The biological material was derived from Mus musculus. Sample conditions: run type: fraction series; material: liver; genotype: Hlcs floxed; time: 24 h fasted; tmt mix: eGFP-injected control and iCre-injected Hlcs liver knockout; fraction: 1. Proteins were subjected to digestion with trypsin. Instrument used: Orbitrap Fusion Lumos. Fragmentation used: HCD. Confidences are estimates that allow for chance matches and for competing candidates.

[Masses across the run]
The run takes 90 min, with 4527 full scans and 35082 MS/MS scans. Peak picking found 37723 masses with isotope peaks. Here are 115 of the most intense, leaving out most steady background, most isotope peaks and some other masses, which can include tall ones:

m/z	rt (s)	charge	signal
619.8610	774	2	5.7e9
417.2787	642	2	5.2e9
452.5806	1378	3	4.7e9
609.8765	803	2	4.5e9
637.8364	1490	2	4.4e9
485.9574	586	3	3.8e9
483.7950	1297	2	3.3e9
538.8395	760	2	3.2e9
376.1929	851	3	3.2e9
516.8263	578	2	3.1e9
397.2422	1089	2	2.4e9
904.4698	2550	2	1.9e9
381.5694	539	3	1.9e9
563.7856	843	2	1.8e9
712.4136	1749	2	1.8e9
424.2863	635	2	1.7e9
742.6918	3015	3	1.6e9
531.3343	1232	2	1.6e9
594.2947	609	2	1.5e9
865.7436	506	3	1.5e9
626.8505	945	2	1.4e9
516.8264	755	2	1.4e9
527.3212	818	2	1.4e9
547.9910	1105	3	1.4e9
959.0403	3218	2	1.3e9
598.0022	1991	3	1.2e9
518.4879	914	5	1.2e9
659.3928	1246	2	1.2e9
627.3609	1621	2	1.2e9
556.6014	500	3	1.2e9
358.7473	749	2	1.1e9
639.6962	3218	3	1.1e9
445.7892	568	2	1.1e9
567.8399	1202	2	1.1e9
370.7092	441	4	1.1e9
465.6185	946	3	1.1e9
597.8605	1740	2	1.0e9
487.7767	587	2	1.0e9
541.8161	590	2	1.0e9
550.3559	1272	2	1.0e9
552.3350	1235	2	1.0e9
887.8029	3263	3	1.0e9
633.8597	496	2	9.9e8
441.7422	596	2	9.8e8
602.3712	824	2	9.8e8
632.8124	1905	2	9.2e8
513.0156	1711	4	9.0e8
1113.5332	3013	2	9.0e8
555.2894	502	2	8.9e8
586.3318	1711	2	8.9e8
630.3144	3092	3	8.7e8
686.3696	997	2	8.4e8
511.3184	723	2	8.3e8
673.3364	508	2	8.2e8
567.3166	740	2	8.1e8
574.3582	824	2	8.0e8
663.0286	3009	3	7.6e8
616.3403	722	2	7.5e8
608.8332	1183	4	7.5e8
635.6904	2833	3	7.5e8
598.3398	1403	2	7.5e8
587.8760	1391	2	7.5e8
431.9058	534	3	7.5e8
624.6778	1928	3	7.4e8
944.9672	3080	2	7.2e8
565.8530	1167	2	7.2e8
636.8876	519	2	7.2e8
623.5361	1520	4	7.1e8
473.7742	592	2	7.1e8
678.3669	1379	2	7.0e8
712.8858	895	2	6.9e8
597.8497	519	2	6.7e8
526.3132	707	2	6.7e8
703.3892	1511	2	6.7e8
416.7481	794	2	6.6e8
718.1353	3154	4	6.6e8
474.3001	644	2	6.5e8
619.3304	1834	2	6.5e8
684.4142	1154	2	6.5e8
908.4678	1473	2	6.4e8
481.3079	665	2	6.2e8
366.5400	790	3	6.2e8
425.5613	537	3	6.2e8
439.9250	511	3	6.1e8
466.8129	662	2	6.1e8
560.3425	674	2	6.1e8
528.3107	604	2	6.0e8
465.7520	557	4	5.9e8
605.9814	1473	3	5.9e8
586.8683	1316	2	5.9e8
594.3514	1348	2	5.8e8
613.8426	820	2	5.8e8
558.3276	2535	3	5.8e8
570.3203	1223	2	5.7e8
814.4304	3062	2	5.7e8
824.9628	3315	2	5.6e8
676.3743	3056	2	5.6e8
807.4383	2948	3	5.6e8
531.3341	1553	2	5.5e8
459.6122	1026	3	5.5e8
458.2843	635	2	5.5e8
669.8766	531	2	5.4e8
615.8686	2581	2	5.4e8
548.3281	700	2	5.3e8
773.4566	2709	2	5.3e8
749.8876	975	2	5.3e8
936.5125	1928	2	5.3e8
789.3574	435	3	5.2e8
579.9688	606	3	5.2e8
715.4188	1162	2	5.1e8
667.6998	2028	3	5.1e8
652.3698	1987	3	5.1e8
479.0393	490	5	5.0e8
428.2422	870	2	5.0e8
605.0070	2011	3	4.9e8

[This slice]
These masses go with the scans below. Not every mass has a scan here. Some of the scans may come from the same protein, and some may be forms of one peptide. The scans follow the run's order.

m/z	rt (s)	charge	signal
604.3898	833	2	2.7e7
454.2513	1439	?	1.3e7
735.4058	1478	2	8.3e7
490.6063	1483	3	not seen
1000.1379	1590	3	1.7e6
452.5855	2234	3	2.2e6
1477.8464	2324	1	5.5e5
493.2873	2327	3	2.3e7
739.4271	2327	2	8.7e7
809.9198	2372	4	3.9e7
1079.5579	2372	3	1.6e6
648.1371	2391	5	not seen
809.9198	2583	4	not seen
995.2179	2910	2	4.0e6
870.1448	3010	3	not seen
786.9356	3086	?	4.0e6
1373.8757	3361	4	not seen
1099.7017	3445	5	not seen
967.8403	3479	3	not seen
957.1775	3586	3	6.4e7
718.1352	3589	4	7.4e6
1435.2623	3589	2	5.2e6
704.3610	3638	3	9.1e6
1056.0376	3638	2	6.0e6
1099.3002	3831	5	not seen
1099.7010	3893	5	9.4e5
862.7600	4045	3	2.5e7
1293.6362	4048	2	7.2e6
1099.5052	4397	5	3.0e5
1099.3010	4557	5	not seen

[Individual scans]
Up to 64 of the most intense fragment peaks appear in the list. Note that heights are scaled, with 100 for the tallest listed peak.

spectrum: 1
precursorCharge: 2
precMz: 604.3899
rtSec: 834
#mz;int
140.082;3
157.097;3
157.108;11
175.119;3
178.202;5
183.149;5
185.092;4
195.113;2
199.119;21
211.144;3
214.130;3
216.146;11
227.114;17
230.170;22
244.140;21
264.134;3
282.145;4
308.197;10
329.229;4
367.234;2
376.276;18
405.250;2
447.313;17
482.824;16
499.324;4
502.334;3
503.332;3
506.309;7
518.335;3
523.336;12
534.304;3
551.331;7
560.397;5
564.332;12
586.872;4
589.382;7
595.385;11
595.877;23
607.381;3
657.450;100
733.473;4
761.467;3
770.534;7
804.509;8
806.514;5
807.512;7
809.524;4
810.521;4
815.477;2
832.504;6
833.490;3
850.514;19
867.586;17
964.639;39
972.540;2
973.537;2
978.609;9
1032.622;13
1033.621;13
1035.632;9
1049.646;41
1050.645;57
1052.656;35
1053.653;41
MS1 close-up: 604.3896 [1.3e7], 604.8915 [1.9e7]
Peak identities: y1 +K[+229.1629] at 376.28; y2 +A at 447.31; y3 +L at 560.40; y4 +P at 657.45; y4^2 at 329.23; y5 +I at 770.53; y6 +P at 867.59; y7 +P at 964.64; y7^2 at 482.82; b2 +RS at 244.14; b5 +PPI at 551.33; b7 +PL at 761.47; b8 +A at 832.50; b2-NH3 at 227.11; b5-NH3 at 534.30; b8-NH3 at 815.48; a2 at 216.15; a5 at 523.34; a7 at 733.47; a8 at 804.51; p-H2O^2 at 595.39; p-NH3^2 at 595.88; SP-CO internal at 157.10; PI-CO internal at 183.15; SP internal at 185.09; PP internal at 195.11; PI internal at 211.14; SPP-H2O internal at 264.13; SPP internal at 282.15; PPI internal at 308.20; PPIP internal at 405.25; PPIPL internal at 518.34; cleaved tag at 230.17
Rank 1: RSPPIPLAK[+229.1629]
Estimated probability: 0.99
Protein: Protein disulfide-isomerase A4 (Pdia4, P08003)

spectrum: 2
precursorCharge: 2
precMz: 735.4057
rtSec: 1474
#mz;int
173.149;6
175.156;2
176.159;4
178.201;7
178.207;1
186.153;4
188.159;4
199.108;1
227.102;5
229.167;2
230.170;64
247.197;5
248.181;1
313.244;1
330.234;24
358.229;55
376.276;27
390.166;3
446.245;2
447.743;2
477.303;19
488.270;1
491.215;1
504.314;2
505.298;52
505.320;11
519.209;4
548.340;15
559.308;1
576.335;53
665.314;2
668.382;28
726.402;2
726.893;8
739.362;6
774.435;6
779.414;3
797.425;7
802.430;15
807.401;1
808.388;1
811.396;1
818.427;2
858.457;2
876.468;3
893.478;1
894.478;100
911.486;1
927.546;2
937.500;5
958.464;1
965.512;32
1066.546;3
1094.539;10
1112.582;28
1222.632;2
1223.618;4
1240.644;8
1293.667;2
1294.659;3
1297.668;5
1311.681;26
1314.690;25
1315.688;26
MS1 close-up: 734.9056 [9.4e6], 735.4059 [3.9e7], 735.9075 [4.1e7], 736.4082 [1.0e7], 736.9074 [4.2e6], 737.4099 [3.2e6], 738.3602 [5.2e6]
Peak identities: y1 +K[+229.1629] at 376.28; y2 +E at 505.32; y3 +Y at 668.38; y4 +E at 797.43; y5 +P at 894.48; y5^2 at 447.74; y6 +A at 965.51; y7 +F at 1112.58; b1 +[+229.1629]-Q at 358.23; b2 +F at 505.30; b3 +A at 576.34; b5 +PE at 802.43; b7 +YE at 1094.54; y4-H2O at 779.41; y5-H2O at 876.47; b2-NH3 at 488.27; b3-NH3 at 559.31; a1 at 330.23; a2 at 477.30; a3 at 548.34; a5 at 774.44; a7 at 1066.55; p-H2O^2 at 726.40; p-NH3^2 at 726.89; PE-CO internal at 199.11; PE internal at 227.10; PEY internal at 390.17; PEYE internal at 519.21; cleaved tag at 230.17
Rank 1: [+229.1629]-QFAPEYEK[+229.1629]
Estimated probability: 0.99
Protein: Protein disulfide-isomerase A4 (Pdia4, P08003)

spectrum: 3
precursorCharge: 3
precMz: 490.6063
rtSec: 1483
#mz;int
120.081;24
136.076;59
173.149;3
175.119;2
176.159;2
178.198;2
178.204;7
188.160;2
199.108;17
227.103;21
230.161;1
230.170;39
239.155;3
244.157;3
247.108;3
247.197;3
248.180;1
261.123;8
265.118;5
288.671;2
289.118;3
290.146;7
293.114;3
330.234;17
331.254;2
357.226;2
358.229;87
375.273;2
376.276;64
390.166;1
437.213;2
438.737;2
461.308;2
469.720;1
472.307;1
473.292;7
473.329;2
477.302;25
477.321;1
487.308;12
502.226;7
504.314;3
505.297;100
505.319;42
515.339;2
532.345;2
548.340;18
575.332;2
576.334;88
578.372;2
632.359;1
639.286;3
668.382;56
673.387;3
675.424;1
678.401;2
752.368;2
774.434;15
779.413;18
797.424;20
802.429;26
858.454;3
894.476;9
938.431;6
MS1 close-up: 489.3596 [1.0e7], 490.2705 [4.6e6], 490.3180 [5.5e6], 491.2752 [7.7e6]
The same neutral mass as scan 2, at another charge and at about the same time. Recurring here: scan 2's b2, b3, b5, y1, y2, y3, y4 and y5.
Peak identities: y1 +K[+229.1629] at 376.28; y2 +E at 505.32; y3 +Y at 668.38; y4 +E at 797.42; y5 +P at 894.48; b1 +[+229.1629]-Q at 358.23; b2 +F at 505.30; b3 +A at 576.33; b4 +P at 673.39; b5 +E at 802.43; y2-H2O at 487.31; y2-H2O^2 at 244.16; y4-H2O at 779.41; y5-H2O^2 at 438.74; a1 at 330.23; a2 at 477.30; a3 at 548.34; a5 at 774.43; PE-CO internal at 199.11; PE internal at 227.10; EY-CO internal at 265.12; EY internal at 293.11; PEY internal at 390.17; immonium F at 120.08; immonium Y at 136.08; cleaved tag at 230.17
Rank 1: [+229.1629]-QFAPEYEK[+229.1629]
Estimated probability: 0.99
Protein: Protein disulfide-isomerase A4 (Pdia4, P08003)

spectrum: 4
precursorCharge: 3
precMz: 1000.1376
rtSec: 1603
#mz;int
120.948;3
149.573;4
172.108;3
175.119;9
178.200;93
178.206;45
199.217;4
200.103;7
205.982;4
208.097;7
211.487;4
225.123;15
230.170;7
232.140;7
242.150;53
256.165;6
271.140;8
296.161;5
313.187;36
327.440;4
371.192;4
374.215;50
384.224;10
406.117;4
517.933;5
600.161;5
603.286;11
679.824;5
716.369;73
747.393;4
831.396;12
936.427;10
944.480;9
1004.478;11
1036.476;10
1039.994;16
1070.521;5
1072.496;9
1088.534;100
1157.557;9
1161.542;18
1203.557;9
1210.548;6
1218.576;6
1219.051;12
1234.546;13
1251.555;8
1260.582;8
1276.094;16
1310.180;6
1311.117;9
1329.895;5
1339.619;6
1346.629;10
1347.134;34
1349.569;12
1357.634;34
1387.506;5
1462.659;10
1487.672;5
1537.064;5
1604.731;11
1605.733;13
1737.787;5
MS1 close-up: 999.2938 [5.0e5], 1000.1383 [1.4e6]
Peak identities: none made
Rank 1: unidentified

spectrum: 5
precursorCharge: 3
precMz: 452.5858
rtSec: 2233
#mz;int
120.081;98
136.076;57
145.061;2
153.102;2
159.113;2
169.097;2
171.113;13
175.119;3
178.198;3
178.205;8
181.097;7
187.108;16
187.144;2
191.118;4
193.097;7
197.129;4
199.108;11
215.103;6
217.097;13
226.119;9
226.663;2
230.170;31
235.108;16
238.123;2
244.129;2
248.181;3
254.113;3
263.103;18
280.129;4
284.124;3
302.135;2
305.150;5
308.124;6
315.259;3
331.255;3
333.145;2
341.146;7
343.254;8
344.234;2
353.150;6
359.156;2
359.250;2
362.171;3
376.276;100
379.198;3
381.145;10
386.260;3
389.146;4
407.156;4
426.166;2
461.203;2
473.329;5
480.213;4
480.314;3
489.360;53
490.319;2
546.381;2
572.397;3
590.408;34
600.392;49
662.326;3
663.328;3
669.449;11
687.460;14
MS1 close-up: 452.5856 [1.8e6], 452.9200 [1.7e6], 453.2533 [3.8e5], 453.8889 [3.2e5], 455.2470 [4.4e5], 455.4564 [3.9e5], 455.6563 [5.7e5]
Peak identities: y1 +K[+229.1629] at 376.28; y2 +I at 489.36; y3 +T at 590.41; y4 +P at 687.46; y4^2 at 344.23; b2 +FD at 263.10; b3 +V at 362.17; y1-NH3 at 359.25; y3-H2O at 572.40; y4-H2O at 669.45; a2 at 235.11; SG internal at 145.06; VS-CO internal at 159.11; VS-H2O internal at 169.10; PT-CO internal at 171.11; PT-H2O internal at 181.10; VS internal at 187.11; PT internal at 199.11; DV internal at 215.10; VSG-H2O internal at 226.12; VSG internal at 244.13; DVS-H2O internal at 284.12; DVS internal at 302.14; SGY internal at 308.12; DVSG internal at 359.16; immonium F at 120.08; immonium Y at 136.08; cleaved tag at 230.17
Rank 1: FDVSGYPTIK[+229.1629]
Estimated probability: 0.50
Runners-up: FDVSGYPTLK[+229.1629] 0.50
The sequence fits with Ile and with Leu.
Protein: Protein disulfide-isomerase A4 (Pdia4, P08003)

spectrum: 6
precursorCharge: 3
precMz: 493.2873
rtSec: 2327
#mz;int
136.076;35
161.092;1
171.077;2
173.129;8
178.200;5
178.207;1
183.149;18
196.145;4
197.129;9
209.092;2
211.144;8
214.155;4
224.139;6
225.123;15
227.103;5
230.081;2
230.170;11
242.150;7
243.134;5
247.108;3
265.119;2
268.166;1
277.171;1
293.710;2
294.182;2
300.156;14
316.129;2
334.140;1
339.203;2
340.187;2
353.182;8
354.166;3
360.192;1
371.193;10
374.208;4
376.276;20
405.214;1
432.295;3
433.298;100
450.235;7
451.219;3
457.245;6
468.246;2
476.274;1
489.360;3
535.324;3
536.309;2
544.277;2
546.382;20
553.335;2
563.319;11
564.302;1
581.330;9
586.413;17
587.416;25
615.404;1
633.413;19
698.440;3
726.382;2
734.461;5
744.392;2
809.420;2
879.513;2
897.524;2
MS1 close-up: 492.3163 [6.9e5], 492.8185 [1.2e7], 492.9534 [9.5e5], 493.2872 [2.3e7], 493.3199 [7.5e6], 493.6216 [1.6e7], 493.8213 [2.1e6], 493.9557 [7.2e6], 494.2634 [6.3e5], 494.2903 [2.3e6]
Peak identities: y1 +K[+229.1629] at 376.28; y2 +G at 433.30; y3 +L at 546.38; y4 +S at 633.41; y5 +T at 734.46; y6 +Y at 897.52; b2 +QL at 242.15; b3 +E at 371.19; b4 +P at 468.25; b5 +I at 581.33; b6 +Y at 744.39; y4-H2O at 615.40; y6-H2O at 879.51; b2-H2O at 224.14; b2-NH3 at 225.12; b3-H2O at 353.18; b3-NH3 at 354.17; b4-H2O at 450.24; b4-NH3 at 451.22; b5-H2O at 563.32; b5-NH3 at 564.30; b6-H2O at 726.38; a2 at 214.16; a5 at 553.34; PI-CO internal at 183.15; EP-H2O internal at 209.09; PI internal at 211.14; EP internal at 227.10; LE internal at 243.13; YT-H2O internal at 247.11; YT internal at 265.12; LEP internal at 340.19; PIY internal at 374.21; immonium Y at 136.08; cleaved tag at 230.17
Rank 1: QLEPIYTSLGK[+229.1629]
Estimated probability: 0.99
Protein: Protein disulfide-isomerase A4 (Pdia4, P08003)

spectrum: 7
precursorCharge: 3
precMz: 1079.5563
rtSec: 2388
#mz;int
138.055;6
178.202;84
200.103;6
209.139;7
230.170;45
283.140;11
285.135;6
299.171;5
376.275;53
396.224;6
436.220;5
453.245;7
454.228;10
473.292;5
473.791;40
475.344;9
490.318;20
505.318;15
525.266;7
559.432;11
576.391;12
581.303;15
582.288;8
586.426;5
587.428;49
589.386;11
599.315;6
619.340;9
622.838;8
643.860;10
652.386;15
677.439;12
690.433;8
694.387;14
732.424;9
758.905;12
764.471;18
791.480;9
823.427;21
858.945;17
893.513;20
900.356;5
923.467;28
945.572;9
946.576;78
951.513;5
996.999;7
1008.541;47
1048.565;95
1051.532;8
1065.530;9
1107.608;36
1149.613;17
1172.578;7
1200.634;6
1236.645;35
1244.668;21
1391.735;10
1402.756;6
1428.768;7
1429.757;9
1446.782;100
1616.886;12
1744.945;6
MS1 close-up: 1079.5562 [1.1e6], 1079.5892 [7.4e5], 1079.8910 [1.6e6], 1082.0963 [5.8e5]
Peak identities: y1 +K[+229.1629] at 376.28; y2 +V at 475.34; y3 +T at 576.39; y4 +T at 677.44; y5 +S at 764.47; y6 +E at 893.51; y7 +D at 1008.54; y8 +V at 1107.61; y9 +H at 1244.67; y9^2 at 622.84; y10 +F at 1391.74; b1 +[+229.1629]-K[+229.1629] at 587.43; b4 +PFD at 946.58; b4^2 at 473.79; b7^2 +PEN at 643.86; b8^2 +T at 694.39; b9^2 +E at 758.91; b10^2 +E at 823.43; b11^2 +A at 858.95; b12^2 +E at 923.47; b13^2 +F at 997.00; b14^2 +H at 1065.53; b16^2 +VD at 1172.58; a1 at 559.43; FH internal at 285.14; cleaved tag at 230.17
Rank 1: [+229.1629]-K[+229.1629]PFDPENTEEAEFHVDESTTVK[+229.1629]
Estimated probability: 0.99
Protein: Alpha-1-antitrypsin 1-3 (Serpina1c, Q00896) (or a close relative)

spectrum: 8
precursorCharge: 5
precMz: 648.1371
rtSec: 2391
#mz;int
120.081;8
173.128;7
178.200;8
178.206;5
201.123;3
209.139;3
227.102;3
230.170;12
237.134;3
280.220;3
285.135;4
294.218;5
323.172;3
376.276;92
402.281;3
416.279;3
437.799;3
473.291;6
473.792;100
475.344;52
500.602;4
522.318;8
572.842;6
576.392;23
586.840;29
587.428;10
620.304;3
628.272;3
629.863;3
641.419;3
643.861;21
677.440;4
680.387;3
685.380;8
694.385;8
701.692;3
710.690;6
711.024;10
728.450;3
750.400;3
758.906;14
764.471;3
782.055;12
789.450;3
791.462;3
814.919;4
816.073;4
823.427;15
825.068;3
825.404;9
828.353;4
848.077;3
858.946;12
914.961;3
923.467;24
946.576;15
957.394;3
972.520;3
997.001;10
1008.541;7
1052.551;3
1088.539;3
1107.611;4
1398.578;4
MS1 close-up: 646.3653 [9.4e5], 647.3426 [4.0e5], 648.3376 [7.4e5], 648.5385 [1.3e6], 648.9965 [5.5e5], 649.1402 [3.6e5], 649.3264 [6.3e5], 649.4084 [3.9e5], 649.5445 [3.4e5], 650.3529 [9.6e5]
Same neutral mass as scan 7, at another charge and at about the same time. The peaks in common include scan 7's b13^2, y1, y2, y3, y4, y5, y7 and y8.
Peak identities: y1 +K[+229.1629] at 376.28; y2 +V at 475.34; y3 +T at 576.39; y4 +T at 677.44; y5 +S at 764.47; y7 +DE at 1008.54; y8 +V at 1107.61; b1 +[+229.1629]-K[+229.1629] at 587.43; b1^2 at 294.22; b3^2 +PF at 416.28; b4 +D at 946.58; b4^2 at 473.79; b5^2 +P at 522.32; b6^2 +E at 586.84; b7^2 +N at 643.86; b8^2 +T at 694.39; b9^2 +E at 758.91; b10^2 +E at 823.43; b11^2 +A at 858.95; b12^2 +E at 923.47; b13^2 +F at 997.00; b14^3 +H at 710.69; b16^3 +VD at 782.06; b17^3 +E at 825.07; b8-H2O^2 at 685.38; b9-NH3^2 at 750.40; b10-NH3^2 at 814.92; b12-NH3^2 at 914.96; TV-CO internal at 173.13; TV internal at 201.12; HV-CO internal at 209.14; PE internal at 227.10; HV internal at 237.13; FH internal at 285.14; immonium F at 120.08; cleaved tag at 230.17; b14^3 isotope at 711.02; b17^3 isotope at 825.40
Rank 1: [+229.1629]-K[+229.1629]PFDPENTEEAEFHVDESTTVK[+229.1629]
Estimated probability: 0.99
Protein: Alpha-1-antitrypsin 1-3 (Serpina1c, Q00896) (or a close relative)

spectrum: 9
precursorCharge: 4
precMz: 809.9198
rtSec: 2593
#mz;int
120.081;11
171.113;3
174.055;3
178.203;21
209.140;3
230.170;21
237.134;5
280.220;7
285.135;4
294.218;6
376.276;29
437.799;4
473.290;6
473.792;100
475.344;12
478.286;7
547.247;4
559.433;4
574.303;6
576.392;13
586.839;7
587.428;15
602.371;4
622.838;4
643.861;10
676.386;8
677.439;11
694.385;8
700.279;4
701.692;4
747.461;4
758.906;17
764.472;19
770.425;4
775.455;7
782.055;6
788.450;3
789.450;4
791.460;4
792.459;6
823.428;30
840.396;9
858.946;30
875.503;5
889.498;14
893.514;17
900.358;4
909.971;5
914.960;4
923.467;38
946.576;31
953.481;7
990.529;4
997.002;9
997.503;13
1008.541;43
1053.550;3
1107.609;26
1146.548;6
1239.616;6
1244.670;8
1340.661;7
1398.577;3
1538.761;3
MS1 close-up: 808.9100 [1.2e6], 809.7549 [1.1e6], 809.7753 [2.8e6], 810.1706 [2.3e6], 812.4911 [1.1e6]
Same neutral mass as scan 8, at another charge, but 3 min later. Recurring here: that scan's b16^3, y1, y2, y3, y4, y5, y7 and y8.
Peak identities: y1 +K[+229.1629] at 376.28; y2 +V at 475.34; y3 +T at 576.39; y4 +T at 677.44; y5 +S at 764.47; y6 +E at 893.51; y7 +D at 1008.54; y8 +V at 1107.61; y9 +H at 1244.67; y9^2 at 622.84; b1 +[+229.1629]-K[+229.1629] at 587.43; b1^2 at 294.22; b4 +PFD at 946.58; b4^2 at 473.79; b6^2 +PE at 586.84; b7^2 +N at 643.86; b8^2 +T at 694.39; b9^2 +E at 758.91; b10^2 +E at 823.43; b11^2 +A at 858.95; b12^2 +E at 923.47; b13^2 +F at 997.00; b16^3 +HVD at 782.06; y6-H2O at 875.50; y7-H2O at 990.53; b12-NH3^2 at 914.96; a1 at 559.43; HV-CO internal at 209.14; HV internal at 237.13; FH internal at 285.14; PENTEE internal at 700.28; immonium F at 120.08; cleaved tag at 230.17; b13^2 isotope at 997.50
Rank 1: [+229.1629]-K[+229.1629]PFDPENTEEAEFHVDESTTVK[+229.1629]
Estimated probability: 0.99
Protein: Alpha-1-antitrypsin 1-3 (Serpina1c, Q00896) (or a close relative)

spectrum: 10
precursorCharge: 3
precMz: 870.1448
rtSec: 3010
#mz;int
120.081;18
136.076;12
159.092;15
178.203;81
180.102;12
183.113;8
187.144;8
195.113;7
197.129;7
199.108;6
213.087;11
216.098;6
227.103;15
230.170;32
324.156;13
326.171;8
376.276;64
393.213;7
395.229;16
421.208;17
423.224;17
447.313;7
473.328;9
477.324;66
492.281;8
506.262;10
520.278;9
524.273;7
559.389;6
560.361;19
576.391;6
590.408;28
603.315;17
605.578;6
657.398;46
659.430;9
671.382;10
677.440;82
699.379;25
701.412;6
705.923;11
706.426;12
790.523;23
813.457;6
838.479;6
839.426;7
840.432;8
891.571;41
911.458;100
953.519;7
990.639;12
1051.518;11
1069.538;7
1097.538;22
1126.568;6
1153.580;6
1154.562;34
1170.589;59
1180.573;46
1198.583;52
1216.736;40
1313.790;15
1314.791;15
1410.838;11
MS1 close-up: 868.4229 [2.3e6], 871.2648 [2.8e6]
Peak identities: y1 +K[+229.1629] at 376.28; y2 +T at 477.32; y3 +L at 590.41; y4 +S at 677.44; y5 +L at 790.52; y6 +T at 891.57; y7 +V at 990.64; y9 +PE at 1216.74; y10 +P at 1313.79; y10^2 at 657.40; y11 +P at 1410.84; y11^2 at 705.92; b6 at 699.38; b8 +PD at 911.46; b9 +W at 1097.54; b10 +T at 1198.58; y4-H2O at 659.43; b2-NH3^2 at 120.08; b10-H2O at 1180.57; a6 at 671.38; a9 at 1069.54; a10 at 1170.59; PP internal at 195.11; TP internal at 199.11; PD internal at 213.09; SQ internal at 216.10; PE internal at 227.10; PPE internal at 324.16; PEV internal at 326.17; TPPP internal at 393.21; PPPE internal at 421.21; PPEV internal at 423.22; PPPEV internal at 520.28; PPEVT internal at 524.27; immonium W at 159.09; cleaved tag at 230.17; y11^2 isotope at 706.43; y10 isotope at 1314.79
Rank 1: VREVSQPDWTPPPEVTLSLTK[+229.1629]
Estimated probability: 0.99
Protein: Protein disulfide-isomerase A4 (Pdia4, P08003)

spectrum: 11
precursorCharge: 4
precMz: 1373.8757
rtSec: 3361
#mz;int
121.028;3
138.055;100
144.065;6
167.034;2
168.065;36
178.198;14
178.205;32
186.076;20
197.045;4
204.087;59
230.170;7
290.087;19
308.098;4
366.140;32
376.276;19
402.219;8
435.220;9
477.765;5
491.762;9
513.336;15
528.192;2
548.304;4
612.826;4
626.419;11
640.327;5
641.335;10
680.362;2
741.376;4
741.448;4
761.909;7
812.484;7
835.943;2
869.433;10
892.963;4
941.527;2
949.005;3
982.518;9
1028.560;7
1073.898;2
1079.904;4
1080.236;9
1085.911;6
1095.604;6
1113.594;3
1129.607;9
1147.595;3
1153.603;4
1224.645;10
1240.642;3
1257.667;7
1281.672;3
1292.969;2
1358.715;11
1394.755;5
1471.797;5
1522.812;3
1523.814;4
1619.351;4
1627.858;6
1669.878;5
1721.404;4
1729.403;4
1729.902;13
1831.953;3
Peak identities: y1 +K[+229.1629] at 376.28; y2 +H at 513.34; y3 +I at 626.42; y4 +D at 741.45; y5 +A at 812.48; y6 +E at 941.53; y7 +S at 1028.56; y8 +T at 1129.61; y9 +Q at 1257.67; y10 +T at 1358.72; y11 +L at 1471.80; b2 +[+229.1629]-GD at 402.22; b4 +TH at 640.33; b5 +T at 741.38; b6 +Q at 869.43; b6^2 at 435.22; b7 +I at 982.52; b7^2 at 491.76; b8 +L at 1095.60; b8^2 at 548.30; b9 +E at 1224.65; b9^2 at 612.83; b10 +G at 1281.67; b10^2 at 641.34; b11 +L at 1394.76; b12 +Q at 1522.81; b12^2 at 761.91; b13 +F at 1669.88; b15^2 +NL at 949.01; y9-NH3 at 1240.64; HexNAc fragment at 138.06; HexNAc fragment at 144.07; HexNAc-2H2O at 168.07; HexNAc-H2O at 186.08; HexNAc at 204.09; NeuGc-H2O at 290.09; NeuGc at 308.10; HexHexNAc at 366.14; Hex2HexNAc at 528.19; Y0^2 at 1627.86; Y1^2 at 1729.40; cleaved tag at 230.17; b12 isotope at 1523.81; Y1^2 isotope at 1729.90
Rank 1: [+229.1629]-GDTHTQILEGLQFN[+2236.7623]LTQTSEADIHK[+229.1629] via the M+1 peak
Estimated probability: 0.90
Protein: Alpha-1-antitrypsin 1-3 (Serpina1c, Q00896) (or a close relative)

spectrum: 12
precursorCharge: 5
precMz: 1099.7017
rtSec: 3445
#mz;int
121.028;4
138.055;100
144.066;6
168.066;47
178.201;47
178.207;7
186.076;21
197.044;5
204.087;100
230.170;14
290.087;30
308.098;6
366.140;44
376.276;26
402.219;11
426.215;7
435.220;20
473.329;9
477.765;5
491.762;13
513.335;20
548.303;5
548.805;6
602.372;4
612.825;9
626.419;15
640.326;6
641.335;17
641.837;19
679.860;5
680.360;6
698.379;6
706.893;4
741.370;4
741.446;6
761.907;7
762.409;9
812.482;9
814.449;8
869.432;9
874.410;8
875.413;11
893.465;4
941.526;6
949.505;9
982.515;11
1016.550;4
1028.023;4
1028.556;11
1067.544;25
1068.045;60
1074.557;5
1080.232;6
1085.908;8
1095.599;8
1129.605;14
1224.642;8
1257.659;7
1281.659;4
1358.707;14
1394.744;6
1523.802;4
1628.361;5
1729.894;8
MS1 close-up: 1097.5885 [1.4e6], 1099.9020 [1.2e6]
Peak identities: none made
Rank 1: no reliable match

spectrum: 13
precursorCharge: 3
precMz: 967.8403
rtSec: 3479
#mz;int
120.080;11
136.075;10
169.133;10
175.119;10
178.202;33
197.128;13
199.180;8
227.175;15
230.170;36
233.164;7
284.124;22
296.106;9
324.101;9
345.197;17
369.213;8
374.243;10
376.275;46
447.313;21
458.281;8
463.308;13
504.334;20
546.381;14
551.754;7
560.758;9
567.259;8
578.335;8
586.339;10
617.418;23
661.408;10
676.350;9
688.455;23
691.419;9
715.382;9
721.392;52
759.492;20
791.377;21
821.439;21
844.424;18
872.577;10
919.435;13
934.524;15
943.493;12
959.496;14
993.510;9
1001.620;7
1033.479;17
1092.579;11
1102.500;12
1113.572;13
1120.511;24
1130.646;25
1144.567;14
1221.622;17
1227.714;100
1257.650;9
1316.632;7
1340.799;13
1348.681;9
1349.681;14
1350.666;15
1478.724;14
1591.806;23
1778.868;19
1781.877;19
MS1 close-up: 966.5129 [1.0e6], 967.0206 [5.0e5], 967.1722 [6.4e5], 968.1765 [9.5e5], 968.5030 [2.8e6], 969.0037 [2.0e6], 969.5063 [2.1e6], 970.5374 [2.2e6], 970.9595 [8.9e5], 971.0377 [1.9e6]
Peak identities: y1 +K[+229.1629] at 376.28; y2 +A at 447.31; y3 +V at 546.38; y4 +D at 661.41; y5 +C[+57.0215] at 821.44; y6 +L at 934.52; y8 +PV at 1130.65; b3 +[+229.1629]-EW[+31.9898]V at 676.35; b4 +D at 791.38; b5 +Q at 919.44; b6 +N at 1033.48; b7 +S at 1120.51; b9 +PV at 1316.63; b7-H2O at 1102.50; cleaved tag at 230.17
Rank 1: [+229.1629]-EW[+31.9898]VDQNSPVLLNDPVLC[+57.0215]DVAK[+229.1629]
Estimated probability: 0.85
Protein: Aldo-keto reductase family 1 member C13 (Akr1c13, Q8VC28)

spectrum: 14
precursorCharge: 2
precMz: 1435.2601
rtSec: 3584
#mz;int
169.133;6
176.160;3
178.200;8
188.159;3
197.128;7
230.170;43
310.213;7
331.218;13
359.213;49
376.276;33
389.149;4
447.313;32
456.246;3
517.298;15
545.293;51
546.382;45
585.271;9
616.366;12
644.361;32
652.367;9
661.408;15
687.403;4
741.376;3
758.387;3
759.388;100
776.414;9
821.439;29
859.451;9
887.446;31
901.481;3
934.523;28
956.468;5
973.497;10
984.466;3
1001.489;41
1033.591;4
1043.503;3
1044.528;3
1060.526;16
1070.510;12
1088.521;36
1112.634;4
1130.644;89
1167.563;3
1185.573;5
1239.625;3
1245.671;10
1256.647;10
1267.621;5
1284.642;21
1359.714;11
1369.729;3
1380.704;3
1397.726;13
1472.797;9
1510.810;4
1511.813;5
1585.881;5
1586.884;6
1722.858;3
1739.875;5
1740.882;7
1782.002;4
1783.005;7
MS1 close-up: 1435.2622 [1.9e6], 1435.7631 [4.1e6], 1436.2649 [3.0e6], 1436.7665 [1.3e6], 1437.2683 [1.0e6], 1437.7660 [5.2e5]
Against scan 13, this peptide measures about 31.99 Da lighter. The peaks in common include that scan's y1, y2, y3, y4, y5, y6 and y8. Moved by the same mass: scan 13's b3 to 644.36, b4 to 759.39, b5 to 887.45, b6 to 1001.49, b7 to 1088.52.
Peak identities: y1 +K[+229.1629] at 376.28; y2 +A at 447.31; y3 +V at 546.38; y4 +D at 661.41; y5 +C[+57.0215] at 821.44; y6 +L at 934.52; y7 +V at 1033.59; y8 +P at 1130.64; y9 +D at 1245.67; y10 +N at 1359.71; y11 +L at 1472.80; y12 +L at 1585.88; y14 +PV at 1782.00; b1 +[+229.1629]-E at 359.21; b2 +W at 545.29; b3 +V at 644.36; b4 +D at 759.39; b5 +Q at 887.45; b6 +N at 1001.49; b7 +S at 1088.52; b8 +P at 1185.57; b9 +V at 1284.64; b10 +L at 1397.73; b11 +L at 1510.81; b13 +ND at 1739.88; y8-H2O at 1112.63; b4-H2O at 741.38; b6-NH3 at 984.47; b7-H2O at 1070.51; b8-H2O at 1167.56; b9-NH3 at 1267.62; b10-NH3 at 1380.70; b13-NH3 at 1722.86; a1 at 331.22; a2 at 517.30; a3 at 616.37; a5 at 859.45; a6 at 973.50; a7 at 1060.53; a9 at 1256.65; a10 at 1369.73; PV-CO internal at 169.13; PV internal at 197.13; PVL internal at 310.21; LC[+57.0215]D internal at 389.15; LLND internal at 456.25; PVLC[+57.0215]D internal at 585.27; PVLLND internal at 652.37; cleaved tag at 230.17; b11 isotope at 1511.81; y12 isotope at 1586.88; b13 isotope at 1740.88; y14 isotope at 1783.01
Rank 1: [+229.1629]-EWVDQNSPVLLNDPVLC[+57.0215]DVAK[+229.1629]
Estimated probability: 0.99
Protein: Aldo-keto reductase family 1 member C13 (Akr1c13, Q8VC28)

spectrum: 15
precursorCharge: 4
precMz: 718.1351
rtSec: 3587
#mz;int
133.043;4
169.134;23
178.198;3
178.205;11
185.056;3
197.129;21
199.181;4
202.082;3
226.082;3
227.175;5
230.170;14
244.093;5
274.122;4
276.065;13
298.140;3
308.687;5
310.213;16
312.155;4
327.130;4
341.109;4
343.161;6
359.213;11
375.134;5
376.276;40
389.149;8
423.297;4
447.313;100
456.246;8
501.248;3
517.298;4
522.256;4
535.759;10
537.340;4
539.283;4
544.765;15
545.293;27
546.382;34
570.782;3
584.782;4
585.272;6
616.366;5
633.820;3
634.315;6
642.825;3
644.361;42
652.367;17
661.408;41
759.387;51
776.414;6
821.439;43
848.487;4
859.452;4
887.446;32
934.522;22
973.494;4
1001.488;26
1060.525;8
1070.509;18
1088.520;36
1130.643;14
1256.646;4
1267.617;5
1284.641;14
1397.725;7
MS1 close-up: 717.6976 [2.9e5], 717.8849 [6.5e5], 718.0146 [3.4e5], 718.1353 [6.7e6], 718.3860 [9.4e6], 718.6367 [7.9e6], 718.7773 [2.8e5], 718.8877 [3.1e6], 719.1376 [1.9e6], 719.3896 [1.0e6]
The same neutral mass as scan 14, at another charge and at about the same time. Shared peaks include that scan's b10, y1, y2, y3, y4, y5, y6 and y8.
Peak identities: y1 +K[+229.1629] at 376.28; y2 +A at 447.31; y3 +V at 546.38; y4 +D at 661.41; y5 +C[+57.0215] at 821.44; y6 +L at 934.52; y7^2 +V at 517.30; y8 +P at 1130.64; b1 +[+229.1629]-E at 359.21; b2 +W at 545.29; b3 +V at 644.36; b4 +D at 759.39; b5 +Q at 887.45; b6 +N at 1001.49; b7 +S at 1088.52; b9 +PV at 1284.64; b10 +L at 1397.73; b7-H2O at 1070.51; b9-NH3 at 1267.62; a3 at 616.37; a5 at 859.45; a6 at 973.49; a7 at 1060.53; a9 at 1256.65; PV-CO internal at 169.13; PV internal at 197.13; LL-CO internal at 199.18; NS internal at 202.08; LL internal at 227.18; DQ internal at 244.09; LC[+57.0215] internal at 274.12; C[+57.0215]D internal at 276.07; PVL internal at 310.21; DPV internal at 312.16; NDP internal at 327.13; VDQ internal at 343.16; C[+57.0215]DV internal at 375.13; LC[+57.0215]D internal at 389.15; PVLL internal at 423.30; LLND internal at 456.25; PVLLN internal at 537.34; PVLC[+57.0215]D internal at 585.27; PVLLND internal at 652.37; immonium C(cam) at 133.04; cleaved tag at 230.17
Rank 1: [+229.1629]-EWVDQNSPVLLNDPVLC[+57.0215]DVAK[+229.1629]
Estimated probability: 0.99
Protein: Aldo-keto reductase family 1 member C13 (Akr1c13, Q8VC28)

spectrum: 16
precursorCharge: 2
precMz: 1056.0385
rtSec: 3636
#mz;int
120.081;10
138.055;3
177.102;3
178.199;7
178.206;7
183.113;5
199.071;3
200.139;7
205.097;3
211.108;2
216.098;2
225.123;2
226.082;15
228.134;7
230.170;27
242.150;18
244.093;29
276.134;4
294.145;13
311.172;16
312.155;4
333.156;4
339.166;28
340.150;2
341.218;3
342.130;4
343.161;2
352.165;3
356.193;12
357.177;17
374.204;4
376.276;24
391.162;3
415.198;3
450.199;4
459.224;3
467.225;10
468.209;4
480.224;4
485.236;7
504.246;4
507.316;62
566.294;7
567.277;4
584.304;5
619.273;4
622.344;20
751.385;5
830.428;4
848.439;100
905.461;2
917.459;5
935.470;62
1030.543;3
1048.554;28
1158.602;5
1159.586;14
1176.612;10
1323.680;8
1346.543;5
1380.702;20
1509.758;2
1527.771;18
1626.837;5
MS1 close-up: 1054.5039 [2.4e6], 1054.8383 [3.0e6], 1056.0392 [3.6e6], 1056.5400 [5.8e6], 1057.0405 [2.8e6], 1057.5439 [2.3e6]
Peak identities: y1 +K[+229.1629] at 376.28; y2 +M at 507.32; y3 +D at 622.34; y4 +E at 751.39; y5 +P at 848.44; y7 +LS at 1048.55; y9 +FQ at 1323.68; y10 +G at 1380.70; y11 +F at 1527.77; y12 +V at 1626.84; b2 +EN at 244.09; b3 +L at 357.18; b4 +Q at 485.24; b5 +V at 584.30; b8 +FGF at 935.47; b10 +QL at 1176.61; y5-H2O at 830.43; y7-H2O at 1030.54; y11-H2O at 1509.76; b2-H2O at 226.08; b3-H2O at 339.17; b3-NH3 at 340.15; b4-H2O at 467.23; b4-NH3 at 468.21; b5-H2O at 566.29; b5-NH3 at 567.28; b8-H2O at 917.46; b10-H2O at 1158.60; b10-NH3 at 1159.59; a2 at 216.10; FG-CO internal at 177.10; NL-CO internal at 200.14; FG internal at 205.10; NL internal at 228.13; LQ internal at 242.15; FQ internal at 276.13; GFQ internal at 333.16; LQV internal at 341.22; PED internal at 342.13; FGF internal at 352.17; NLQ internal at 356.19; FGFQ internal at 480.22; immonium F at 120.08; cleaved tag at 230.17
Rank 1: ENLQVFGFQLSPEDMK[+229.1629]
Estimated probability: 0.99
Protein: Aldo-keto reductase family 1 member C13 (Akr1c13, Q8VC28)

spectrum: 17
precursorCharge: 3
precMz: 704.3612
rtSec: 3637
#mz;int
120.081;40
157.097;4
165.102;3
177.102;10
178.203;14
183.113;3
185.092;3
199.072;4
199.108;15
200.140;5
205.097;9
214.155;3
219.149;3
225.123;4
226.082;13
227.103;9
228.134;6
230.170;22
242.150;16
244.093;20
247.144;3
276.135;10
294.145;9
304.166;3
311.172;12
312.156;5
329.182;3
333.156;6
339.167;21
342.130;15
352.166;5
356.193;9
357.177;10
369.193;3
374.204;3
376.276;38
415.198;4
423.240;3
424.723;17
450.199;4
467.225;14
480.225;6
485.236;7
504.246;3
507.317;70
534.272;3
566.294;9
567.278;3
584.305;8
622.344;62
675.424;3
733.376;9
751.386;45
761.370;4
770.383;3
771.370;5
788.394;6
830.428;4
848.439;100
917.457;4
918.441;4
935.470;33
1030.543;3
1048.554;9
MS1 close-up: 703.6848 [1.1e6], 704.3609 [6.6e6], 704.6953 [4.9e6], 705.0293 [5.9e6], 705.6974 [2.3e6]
Same neutral mass as scan 16, in a different charge state and at about the same time. Shared peaks include that scan's b5, b8, y1, y2, y3, y4, y5 and y7.
Peak identities: y1 +K[+229.1629] at 376.28; y2 +M at 507.32; y3 +D at 622.34; y4 +E at 751.39; y5 +P at 848.44; y5^2 at 424.72; y7 +LS at 1048.55; b2 +EN at 244.09; b3 +L at 357.18; b4 +Q at 485.24; b5 +V at 584.31; b7 +FG at 788.39; b8 +F at 935.47; y4-H2O at 733.38; y5-H2O at 830.43; y7-H2O at 1030.54; b2-H2O at 226.08; b3-H2O at 339.17; b4-H2O at 467.23; b5-H2O at 566.29; b5-NH3 at 567.28; b7-H2O at 770.38; b7-NH3 at 771.37; b8-H2O at 917.46; b8-NH3 at 918.44; a3 at 329.18; SP-CO internal at 157.10; FG-CO internal at 177.10; SP internal at 185.09; PE-CO internal at 199.11; NL-CO internal at 200.14; FG internal at 205.10; LQ-CO internal at 214.16; VF-CO internal at 219.15; PE internal at 227.10; NL internal at 228.13; LQ internal at 242.15; VF internal at 247.14; FQ internal at 276.14; VFG internal at 304.17; GFQ internal at 333.16; PED internal at 342.13; FGF internal at 352.17; NLQ internal at 356.19; FGFQ internal at 480.23; immonium F at 120.08; cleaved tag at 230.17
Rank 1: ENLQVFGFQLSPEDMK[+229.1629]
Estimated probability: 0.99
Protein: Aldo-keto reductase family 1 member C13 (Akr1c13, Q8VC28)

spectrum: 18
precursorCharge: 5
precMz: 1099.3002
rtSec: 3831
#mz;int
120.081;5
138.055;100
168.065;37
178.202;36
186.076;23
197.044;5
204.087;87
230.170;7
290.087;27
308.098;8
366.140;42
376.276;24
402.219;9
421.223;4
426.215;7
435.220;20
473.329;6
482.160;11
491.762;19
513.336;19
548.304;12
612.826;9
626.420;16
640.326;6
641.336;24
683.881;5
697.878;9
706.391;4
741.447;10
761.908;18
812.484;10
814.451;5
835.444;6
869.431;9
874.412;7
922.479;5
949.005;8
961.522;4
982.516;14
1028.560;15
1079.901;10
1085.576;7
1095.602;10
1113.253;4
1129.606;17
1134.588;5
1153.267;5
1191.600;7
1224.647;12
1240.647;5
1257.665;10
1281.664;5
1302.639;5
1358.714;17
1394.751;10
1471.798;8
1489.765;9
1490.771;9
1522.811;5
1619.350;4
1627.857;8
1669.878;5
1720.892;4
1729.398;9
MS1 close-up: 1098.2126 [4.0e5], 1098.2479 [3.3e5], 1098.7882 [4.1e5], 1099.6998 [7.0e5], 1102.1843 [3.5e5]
Peak identities: y1 +K[+229.1629] at 376.28; y2 +H at 513.34; y3 +I at 626.42; y4 +D at 741.45; y5 +A at 812.48; y7 +SE at 1028.56; y8 +T at 1129.61; y9 +Q at 1257.67; y10 +T at 1358.71; y11 +L at 1471.80; b2 +[+229.1629]-GD at 402.22; b4 +TH at 640.33; b6 +TQ at 869.43; b6^2 at 435.22; b7 +I at 982.52; b7^2 at 491.76; b8 +L at 1095.60; b8^2 at 548.30; b9 +E at 1224.65; b9^2 at 612.83; b10 +G at 1281.66; b10^2 at 641.34; b11 +L at 1394.75; b11^2 at 697.88; b12 +Q at 1522.81; b12^2 at 761.91; b13 +F at 1669.88; b13^2 at 835.44; b15^2 +NL at 949.01; y9-NH3 at 1240.65; y14-NH3^2 at 922.48; b6-H2O^2 at 426.22; HexNAc fragment at 138.06; HexNAc-2H2O at 168.07; HexNAc-H2O at 186.08; HexNAc at 204.09; NeuGc-H2O at 290.09; NeuGc at 308.10; HexHexNAc at 366.14; Y0^3 at 1085.58; Y1^3 at 1153.27; Y0^2 at 1627.86; Y1^2 at 1729.40; immonium F at 120.08; cleaved tag at 230.17
Rank 1: [+229.1629]-GDTHTQILEGLQFN[+2236.7623]LTQTSEADIHK[+229.1629] via the M+1 peak
Estimated probability: 0.90
Protein: Alpha-1-antitrypsin 1-3 (Serpina1c, Q00896) (or a close relative)

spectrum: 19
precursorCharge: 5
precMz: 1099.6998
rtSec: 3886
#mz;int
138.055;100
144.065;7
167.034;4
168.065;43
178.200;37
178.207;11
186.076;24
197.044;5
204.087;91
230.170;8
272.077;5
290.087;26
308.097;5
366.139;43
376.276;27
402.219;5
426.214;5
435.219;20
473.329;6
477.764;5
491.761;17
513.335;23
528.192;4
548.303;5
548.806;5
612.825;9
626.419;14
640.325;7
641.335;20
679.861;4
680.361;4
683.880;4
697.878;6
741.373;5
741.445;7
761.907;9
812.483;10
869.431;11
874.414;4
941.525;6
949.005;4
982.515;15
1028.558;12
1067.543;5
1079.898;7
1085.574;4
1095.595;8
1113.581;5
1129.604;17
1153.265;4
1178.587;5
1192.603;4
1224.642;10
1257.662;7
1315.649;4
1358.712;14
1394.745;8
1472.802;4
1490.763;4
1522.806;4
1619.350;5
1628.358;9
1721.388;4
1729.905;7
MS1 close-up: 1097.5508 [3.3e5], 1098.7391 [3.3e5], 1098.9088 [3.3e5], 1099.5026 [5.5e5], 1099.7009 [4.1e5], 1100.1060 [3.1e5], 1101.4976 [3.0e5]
Peak identities: y1 +K[+229.1629] at 376.28; y2 +H at 513.34; y3 +I at 626.42; y4 +D at 741.45; y5 +A at 812.48; y6 +E at 941.53; y7 +S at 1028.56; y8 +T at 1129.60; y9 +Q at 1257.66; y10 +T at 1358.71; y10^2 at 679.86; b2 +[+229.1629]-GD at 402.22; b4 +TH at 640.33; b5 +T at 741.37; b6 +Q at 869.43; b6^2 at 435.22; b7 +I at 982.52; b7^2 at 491.76; b8 +L at 1095.60; b8^2 at 548.30; b9 +E at 1224.64; b9^2 at 612.83; b10^2 +G at 641.34; b11 +L at 1394.75; b11^2 at 697.88; b12 +Q at 1522.81; b12^2 at 761.91; b15^2 +FNL at 949.01; b6-H2O^2 at 426.21; HexNAc fragment at 138.06; HexNAc fragment at 144.07; HexNAc-2H2O at 168.07; HexNAc-H2O at 186.08; HexNAc at 204.09; HexHexNAc at 366.14; Hex2HexNAc at 528.19; Y0^3 at 1085.57; Y1^3 at 1153.27; cleaved tag at 230.17; b8^2 isotope at 548.81; y10^2 isotope at 680.36
Rank 1: [+229.1629]-GDTHTQILEGLQFNLTQTSEADIHK[+229.1629] plus an N-glycan near 2239 Da; its composition is open, taking the precursor as the M+1 isotope peak
Estimated probability: 0.90
Protein: Alpha-1-antitrypsin 1-3 (Serpina1c, Q00896) (or a close relative)

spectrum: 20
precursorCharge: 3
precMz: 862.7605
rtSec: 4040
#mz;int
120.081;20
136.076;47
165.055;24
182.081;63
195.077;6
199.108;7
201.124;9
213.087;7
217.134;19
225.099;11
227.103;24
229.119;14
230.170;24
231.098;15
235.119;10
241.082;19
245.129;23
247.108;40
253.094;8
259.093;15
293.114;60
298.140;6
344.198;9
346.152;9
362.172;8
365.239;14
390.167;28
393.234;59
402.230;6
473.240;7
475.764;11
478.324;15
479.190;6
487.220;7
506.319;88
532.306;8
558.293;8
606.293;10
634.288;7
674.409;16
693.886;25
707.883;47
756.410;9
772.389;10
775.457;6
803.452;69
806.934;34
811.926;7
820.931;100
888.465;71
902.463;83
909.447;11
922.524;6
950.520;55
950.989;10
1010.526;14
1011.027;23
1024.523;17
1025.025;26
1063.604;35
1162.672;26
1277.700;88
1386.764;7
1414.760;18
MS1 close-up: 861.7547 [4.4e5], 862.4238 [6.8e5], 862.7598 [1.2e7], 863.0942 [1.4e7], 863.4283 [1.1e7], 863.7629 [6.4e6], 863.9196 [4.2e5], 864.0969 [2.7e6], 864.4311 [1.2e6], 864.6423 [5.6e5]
Peak identities: y1 +Y at 182.08; b1 +[+229.1629]-Y at 393.23; b2 +L at 506.32; b4 +PA at 674.41; b5 +E at 803.45; b6 +F at 950.52; b7 +L at 1063.60; b8 +V at 1162.67; b9 +D at 1277.70; b10 +H at 1414.76; b10^2 at 707.88; b11^2 +P at 756.41; b12^2 +E at 820.93; b13^2 +Y at 902.46; b14^2 +P at 950.99; b15^2 +F at 1024.52; y2-H2O at 293.11; b12-H2O^2 at 811.93; a1 at 365.24; a2 at 478.32; a5 at 775.46; a6 at 922.52; a10 at 1386.76; PE-CO internal at 199.11; VE-CO internal at 201.12; PF-CO internal at 217.13; DH-CO internal at 225.10; PE internal at 227.10; VE internal at 229.12; EE-CO internal at 231.10; HP internal at 235.12; EE-H2O internal at 241.08; PF internal at 245.13; DH internal at 253.09; EE internal at 259.09; PAE internal at 298.14; PFV internal at 344.20; PEY internal at 390.17; PFVE internal at 473.24; DHPE internal at 479.19; PEYP internal at 487.22; PAEFL internal at 558.29; PEYPF internal at 634.29; immonium F at 120.08; immonium Y at 136.08; cleaved tag at 230.17; b15^2 isotope at 1025.03
Rank 1: [+229.1629]-YLPAEFLVDHPEYPFVEEY
Estimated probability: 0.99
Protein: Aldo-keto reductase family 1 member C13 (Akr1c13, Q8VC28)

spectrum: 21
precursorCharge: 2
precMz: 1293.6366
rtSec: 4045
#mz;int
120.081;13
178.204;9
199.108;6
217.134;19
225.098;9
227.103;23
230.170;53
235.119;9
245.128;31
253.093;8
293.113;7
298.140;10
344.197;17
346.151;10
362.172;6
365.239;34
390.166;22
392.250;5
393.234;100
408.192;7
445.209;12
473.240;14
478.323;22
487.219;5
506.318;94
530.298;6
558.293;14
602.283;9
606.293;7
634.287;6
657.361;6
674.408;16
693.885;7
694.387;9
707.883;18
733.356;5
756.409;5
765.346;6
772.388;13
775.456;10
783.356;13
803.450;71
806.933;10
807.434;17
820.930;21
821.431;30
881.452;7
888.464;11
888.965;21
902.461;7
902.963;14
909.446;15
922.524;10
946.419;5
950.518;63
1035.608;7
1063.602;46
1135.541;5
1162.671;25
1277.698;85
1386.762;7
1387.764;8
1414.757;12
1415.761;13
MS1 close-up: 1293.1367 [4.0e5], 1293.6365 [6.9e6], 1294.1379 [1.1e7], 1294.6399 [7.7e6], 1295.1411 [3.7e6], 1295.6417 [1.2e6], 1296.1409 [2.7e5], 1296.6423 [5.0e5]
The same neutral mass as scan 20, at another charge and at about the same time. Recurring here: scan 20's b7, b8, b9, b10, b10^2, b11^2, b12^2 and b13^2.
Peak identities: y6 at 783.36; y7 +Y at 946.42; b1 +[+229.1629]-Y at 393.23; b2 +L at 506.32; b4 +PA at 674.41; b5 +E at 803.45; b6 +F at 950.52; b7 +L at 1063.60; b8 +V at 1162.67; b9 +D at 1277.70; b10 +H at 1414.76; b10^2 at 707.88; b11^2 +P at 756.41; b12^2 +E at 820.93; b13^2 +Y at 902.46; y2-H2O at 293.11; y6-H2O at 765.35; a1 at 365.24; a2 at 478.32; a5 at 775.46; a6 at 922.52; a7 at 1035.61; a10 at 1386.76; PE-CO internal at 199.11; PF-CO internal at 217.13; DH-CO internal at 225.10; PE internal at 227.10; HP internal at 235.12; PF internal at 245.13; DH internal at 253.09; PAE internal at 298.14; PFV internal at 344.20; PEY internal at 390.17; YPF internal at 408.19; PAEF internal at 445.21; PFVE internal at 473.24; PEYP internal at 487.22; PAEFL internal at 558.29; PFVEE internal at 602.28; PEYPF internal at 634.29; PAEFLV internal at 657.36; PEYPFV internal at 733.36; immonium F at 120.08; cleaved tag at 230.17; b12^2 isotope at 821.43; b13^2 isotope at 902.96; a10 isotope at 1387.76; b10 isotope at 1415.76
Rank 1: [+229.1629]-YLPAEFLVDHPEYPFVEEY
Estimated probability: 0.99
Protein: Aldo-keto reductase family 1 member C13 (Akr1c13, Q8VC28)

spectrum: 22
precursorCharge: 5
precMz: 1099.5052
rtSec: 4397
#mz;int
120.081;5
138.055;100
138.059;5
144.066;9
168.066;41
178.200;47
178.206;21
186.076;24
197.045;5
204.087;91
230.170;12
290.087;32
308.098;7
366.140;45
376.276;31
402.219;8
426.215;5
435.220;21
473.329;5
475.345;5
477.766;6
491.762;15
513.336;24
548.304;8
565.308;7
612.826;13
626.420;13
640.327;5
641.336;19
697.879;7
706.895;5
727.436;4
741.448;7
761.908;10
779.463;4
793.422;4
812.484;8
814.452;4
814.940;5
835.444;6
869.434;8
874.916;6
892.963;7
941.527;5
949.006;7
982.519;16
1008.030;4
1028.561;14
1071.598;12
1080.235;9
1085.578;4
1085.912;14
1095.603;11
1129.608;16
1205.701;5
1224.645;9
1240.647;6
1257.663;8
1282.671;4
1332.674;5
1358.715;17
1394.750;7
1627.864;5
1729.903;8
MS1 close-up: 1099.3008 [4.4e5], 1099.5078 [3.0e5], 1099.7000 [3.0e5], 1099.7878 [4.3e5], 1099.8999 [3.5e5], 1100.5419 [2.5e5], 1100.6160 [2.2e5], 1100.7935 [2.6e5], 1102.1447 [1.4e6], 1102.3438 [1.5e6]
Peak identities: none made
Rank 1: unknown

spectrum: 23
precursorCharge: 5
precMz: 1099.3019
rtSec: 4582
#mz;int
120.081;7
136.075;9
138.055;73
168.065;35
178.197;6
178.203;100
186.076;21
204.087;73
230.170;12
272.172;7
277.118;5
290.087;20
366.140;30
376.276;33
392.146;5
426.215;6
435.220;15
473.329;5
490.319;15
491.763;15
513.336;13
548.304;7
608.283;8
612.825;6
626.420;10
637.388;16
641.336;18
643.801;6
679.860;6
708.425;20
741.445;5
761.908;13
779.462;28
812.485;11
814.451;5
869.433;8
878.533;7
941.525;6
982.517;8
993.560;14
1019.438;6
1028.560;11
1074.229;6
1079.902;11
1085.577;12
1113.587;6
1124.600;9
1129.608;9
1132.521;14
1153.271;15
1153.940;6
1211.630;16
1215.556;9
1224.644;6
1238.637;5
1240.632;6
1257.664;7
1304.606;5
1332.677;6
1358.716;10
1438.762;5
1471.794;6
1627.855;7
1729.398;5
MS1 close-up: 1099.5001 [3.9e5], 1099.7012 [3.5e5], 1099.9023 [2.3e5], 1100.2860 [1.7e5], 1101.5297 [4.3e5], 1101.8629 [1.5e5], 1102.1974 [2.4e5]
Peak identities: y1 +K[+229.1629] at 376.28; y2 +H at 513.34; y3 +I at 626.42; y4 +D at 741.45; y5 +A at 812.49; y6 +E at 941.53; y7 +S at 1028.56; y8 +T at 1129.61; y9 +Q at 1257.66; y10 +T at 1358.72; y10^2 at 679.86; y11 +L at 1471.79; b6 at 869.43; b6^2 at 435.22; b7 +I at 982.52; b7^2 at 491.76; b8^2 +L at 548.30; b9 +E at 1224.64; b9^2 at 612.83; b10^2 +G at 641.34; b12^2 +LQ at 761.91; y9-NH3 at 1240.63; b6-H2O^2 at 426.22; HexNAc fragment at 138.06; HexNAc-2H2O at 168.07; HexNAc-H2O at 186.08; HexNAc at 204.09; NeuGc-H2O at 290.09; HexHexNAc at 366.14; Y0^3 at 1085.58; Y1^3 at 1153.27; Y0^2 at 1627.86; Y1^2 at 1729.40; immonium F at 120.08; cleaved tag at 230.17
Rank 1: [+229.1629]-GDTHTQILEGLQFN[+2236.7623]LTQTSEADIHK[+229.1629] via the M+1 peak
Estimated probability: 0.90
Protein: Alpha-1-antitrypsin 1-3 (Serpina1c, Q00896) (or a close relative)

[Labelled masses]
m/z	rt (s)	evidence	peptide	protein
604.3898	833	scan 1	RSPPIPLAK[+229.1629]	Pdia4
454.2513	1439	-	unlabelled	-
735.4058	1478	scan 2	[+229.1629]-QFAPEYEK[+229.1629]	Pdia4
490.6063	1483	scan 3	[+229.1629]-QFAPEYEK[+229.1629]	Pdia4
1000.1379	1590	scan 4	unlabelled	-
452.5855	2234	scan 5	FDVSGYPTIK[+229.1629] (I or L uncertain)	Pdia4
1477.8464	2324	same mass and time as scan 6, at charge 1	QLEPIYTSLGK[+229.1629]	Pdia4
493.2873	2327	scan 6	QLEPIYTSLGK[+229.1629]	Pdia4
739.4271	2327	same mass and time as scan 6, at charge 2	QLEPIYTSLGK[+229.1629]	Pdia4
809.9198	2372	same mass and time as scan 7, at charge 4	[+229.1629]-K[+229.1629]PFDPENTEEAEFHVDESTTVK[+229.1629]	Serpina1c (or a close relative)
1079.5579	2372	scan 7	[+229.1629]-K[+229.1629]PFDPENTEEAEFHVDESTTVK[+229.1629]	Serpina1c (or a close relative)
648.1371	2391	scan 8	[+229.1629]-K[+229.1629]PFDPENTEEAEFHVDESTTVK[+229.1629]	Serpina1c (or a close relative)
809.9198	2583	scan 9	[+229.1629]-K[+229.1629]PFDPENTEEAEFHVDESTTVK[+229.1629]	Serpina1c (or a close relative)
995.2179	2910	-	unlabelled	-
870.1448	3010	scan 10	VREVSQPDWTPPPEVTLSLTK[+229.1629]	Pdia4
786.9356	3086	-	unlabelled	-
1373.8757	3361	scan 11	[+229.1629]-GDTHTQILEGLQFN[+2236.7623]LTQTSEADIHK[+229.1629] via the M+1 peak	Serpina1c (or a close relative)
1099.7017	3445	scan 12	unlabelled	-
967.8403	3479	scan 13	[+229.1629]-EW[+31.9898]VDQNSPVLLNDPVLC[+57.0215]DVAK[+229.1629]	Akr1c13
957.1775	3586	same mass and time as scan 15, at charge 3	[+229.1629]-EWVDQNSPVLLNDPVLC[+57.0215]DVAK[+229.1629]	Akr1c13
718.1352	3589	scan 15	[+229.1629]-EWVDQNSPVLLNDPVLC[+57.0215]DVAK[+229.1629]	Akr1c13
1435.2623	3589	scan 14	[+229.1629]-EWVDQNSPVLLNDPVLC[+57.0215]DVAK[+229.1629]	Akr1c13
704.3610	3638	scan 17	ENLQVFGFQLSPEDMK[+229.1629]	Akr1c13
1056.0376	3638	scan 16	ENLQVFGFQLSPEDMK[+229.1629]	Akr1c13
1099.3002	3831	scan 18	[+229.1629]-GDTHTQILEGLQFN[+2236.7623]LTQTSEADIHK[+229.1629] via the M+1 peak	Serpina1c (or a close relative)
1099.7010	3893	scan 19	[+229.1629]-GDTHTQILEGLQFNLTQTSEADIHK[+229.1629] with an N-glycan of about 2239 Da, composition not settled, taking the precursor as the M+1 isotope peak	Serpina1c (or a close relative)
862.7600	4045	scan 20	[+229.1629]-YLPAEFLVDHPEYPFVEEY	Akr1c13
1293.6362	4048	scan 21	[+229.1629]-YLPAEFLVDHPEYPFVEEY	Akr1c13
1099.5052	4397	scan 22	unlabelled	-
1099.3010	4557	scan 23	[+229.1629]-GDTHTQILEGLQFN[+2236.7623]LTQTSEADIHK[+229.1629] via the M+1 peak	Serpina1c (or a close relative)

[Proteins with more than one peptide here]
- Scans 1, 2, 3, 5, 6 and 10: 5 peptides of Protein disulfide-isomerase A4 (Pdia4, P08003). These scans cover residues 89-96, 125-134, 157-177, 219-227 and 553-563 of its 638 residues.
- Scans 7, 8, 9, 11, 18, 19 and 23: 2 peptides of Alpha-1-antitrypsin 1-3 (Serpina1c, Q00896). These scans cover residues 88-112 and 214-235 of its 412 residues. Each could also come from a close relative.
- Scans 13, 14, 15, 16, 17, 20 and 21: 3 peptides of Aldo-keto reductase family 1 member C13 (Akr1c13, Q8VC28). These scans cover residues 226-246, 279-294 and 305-323 of its 323 residues.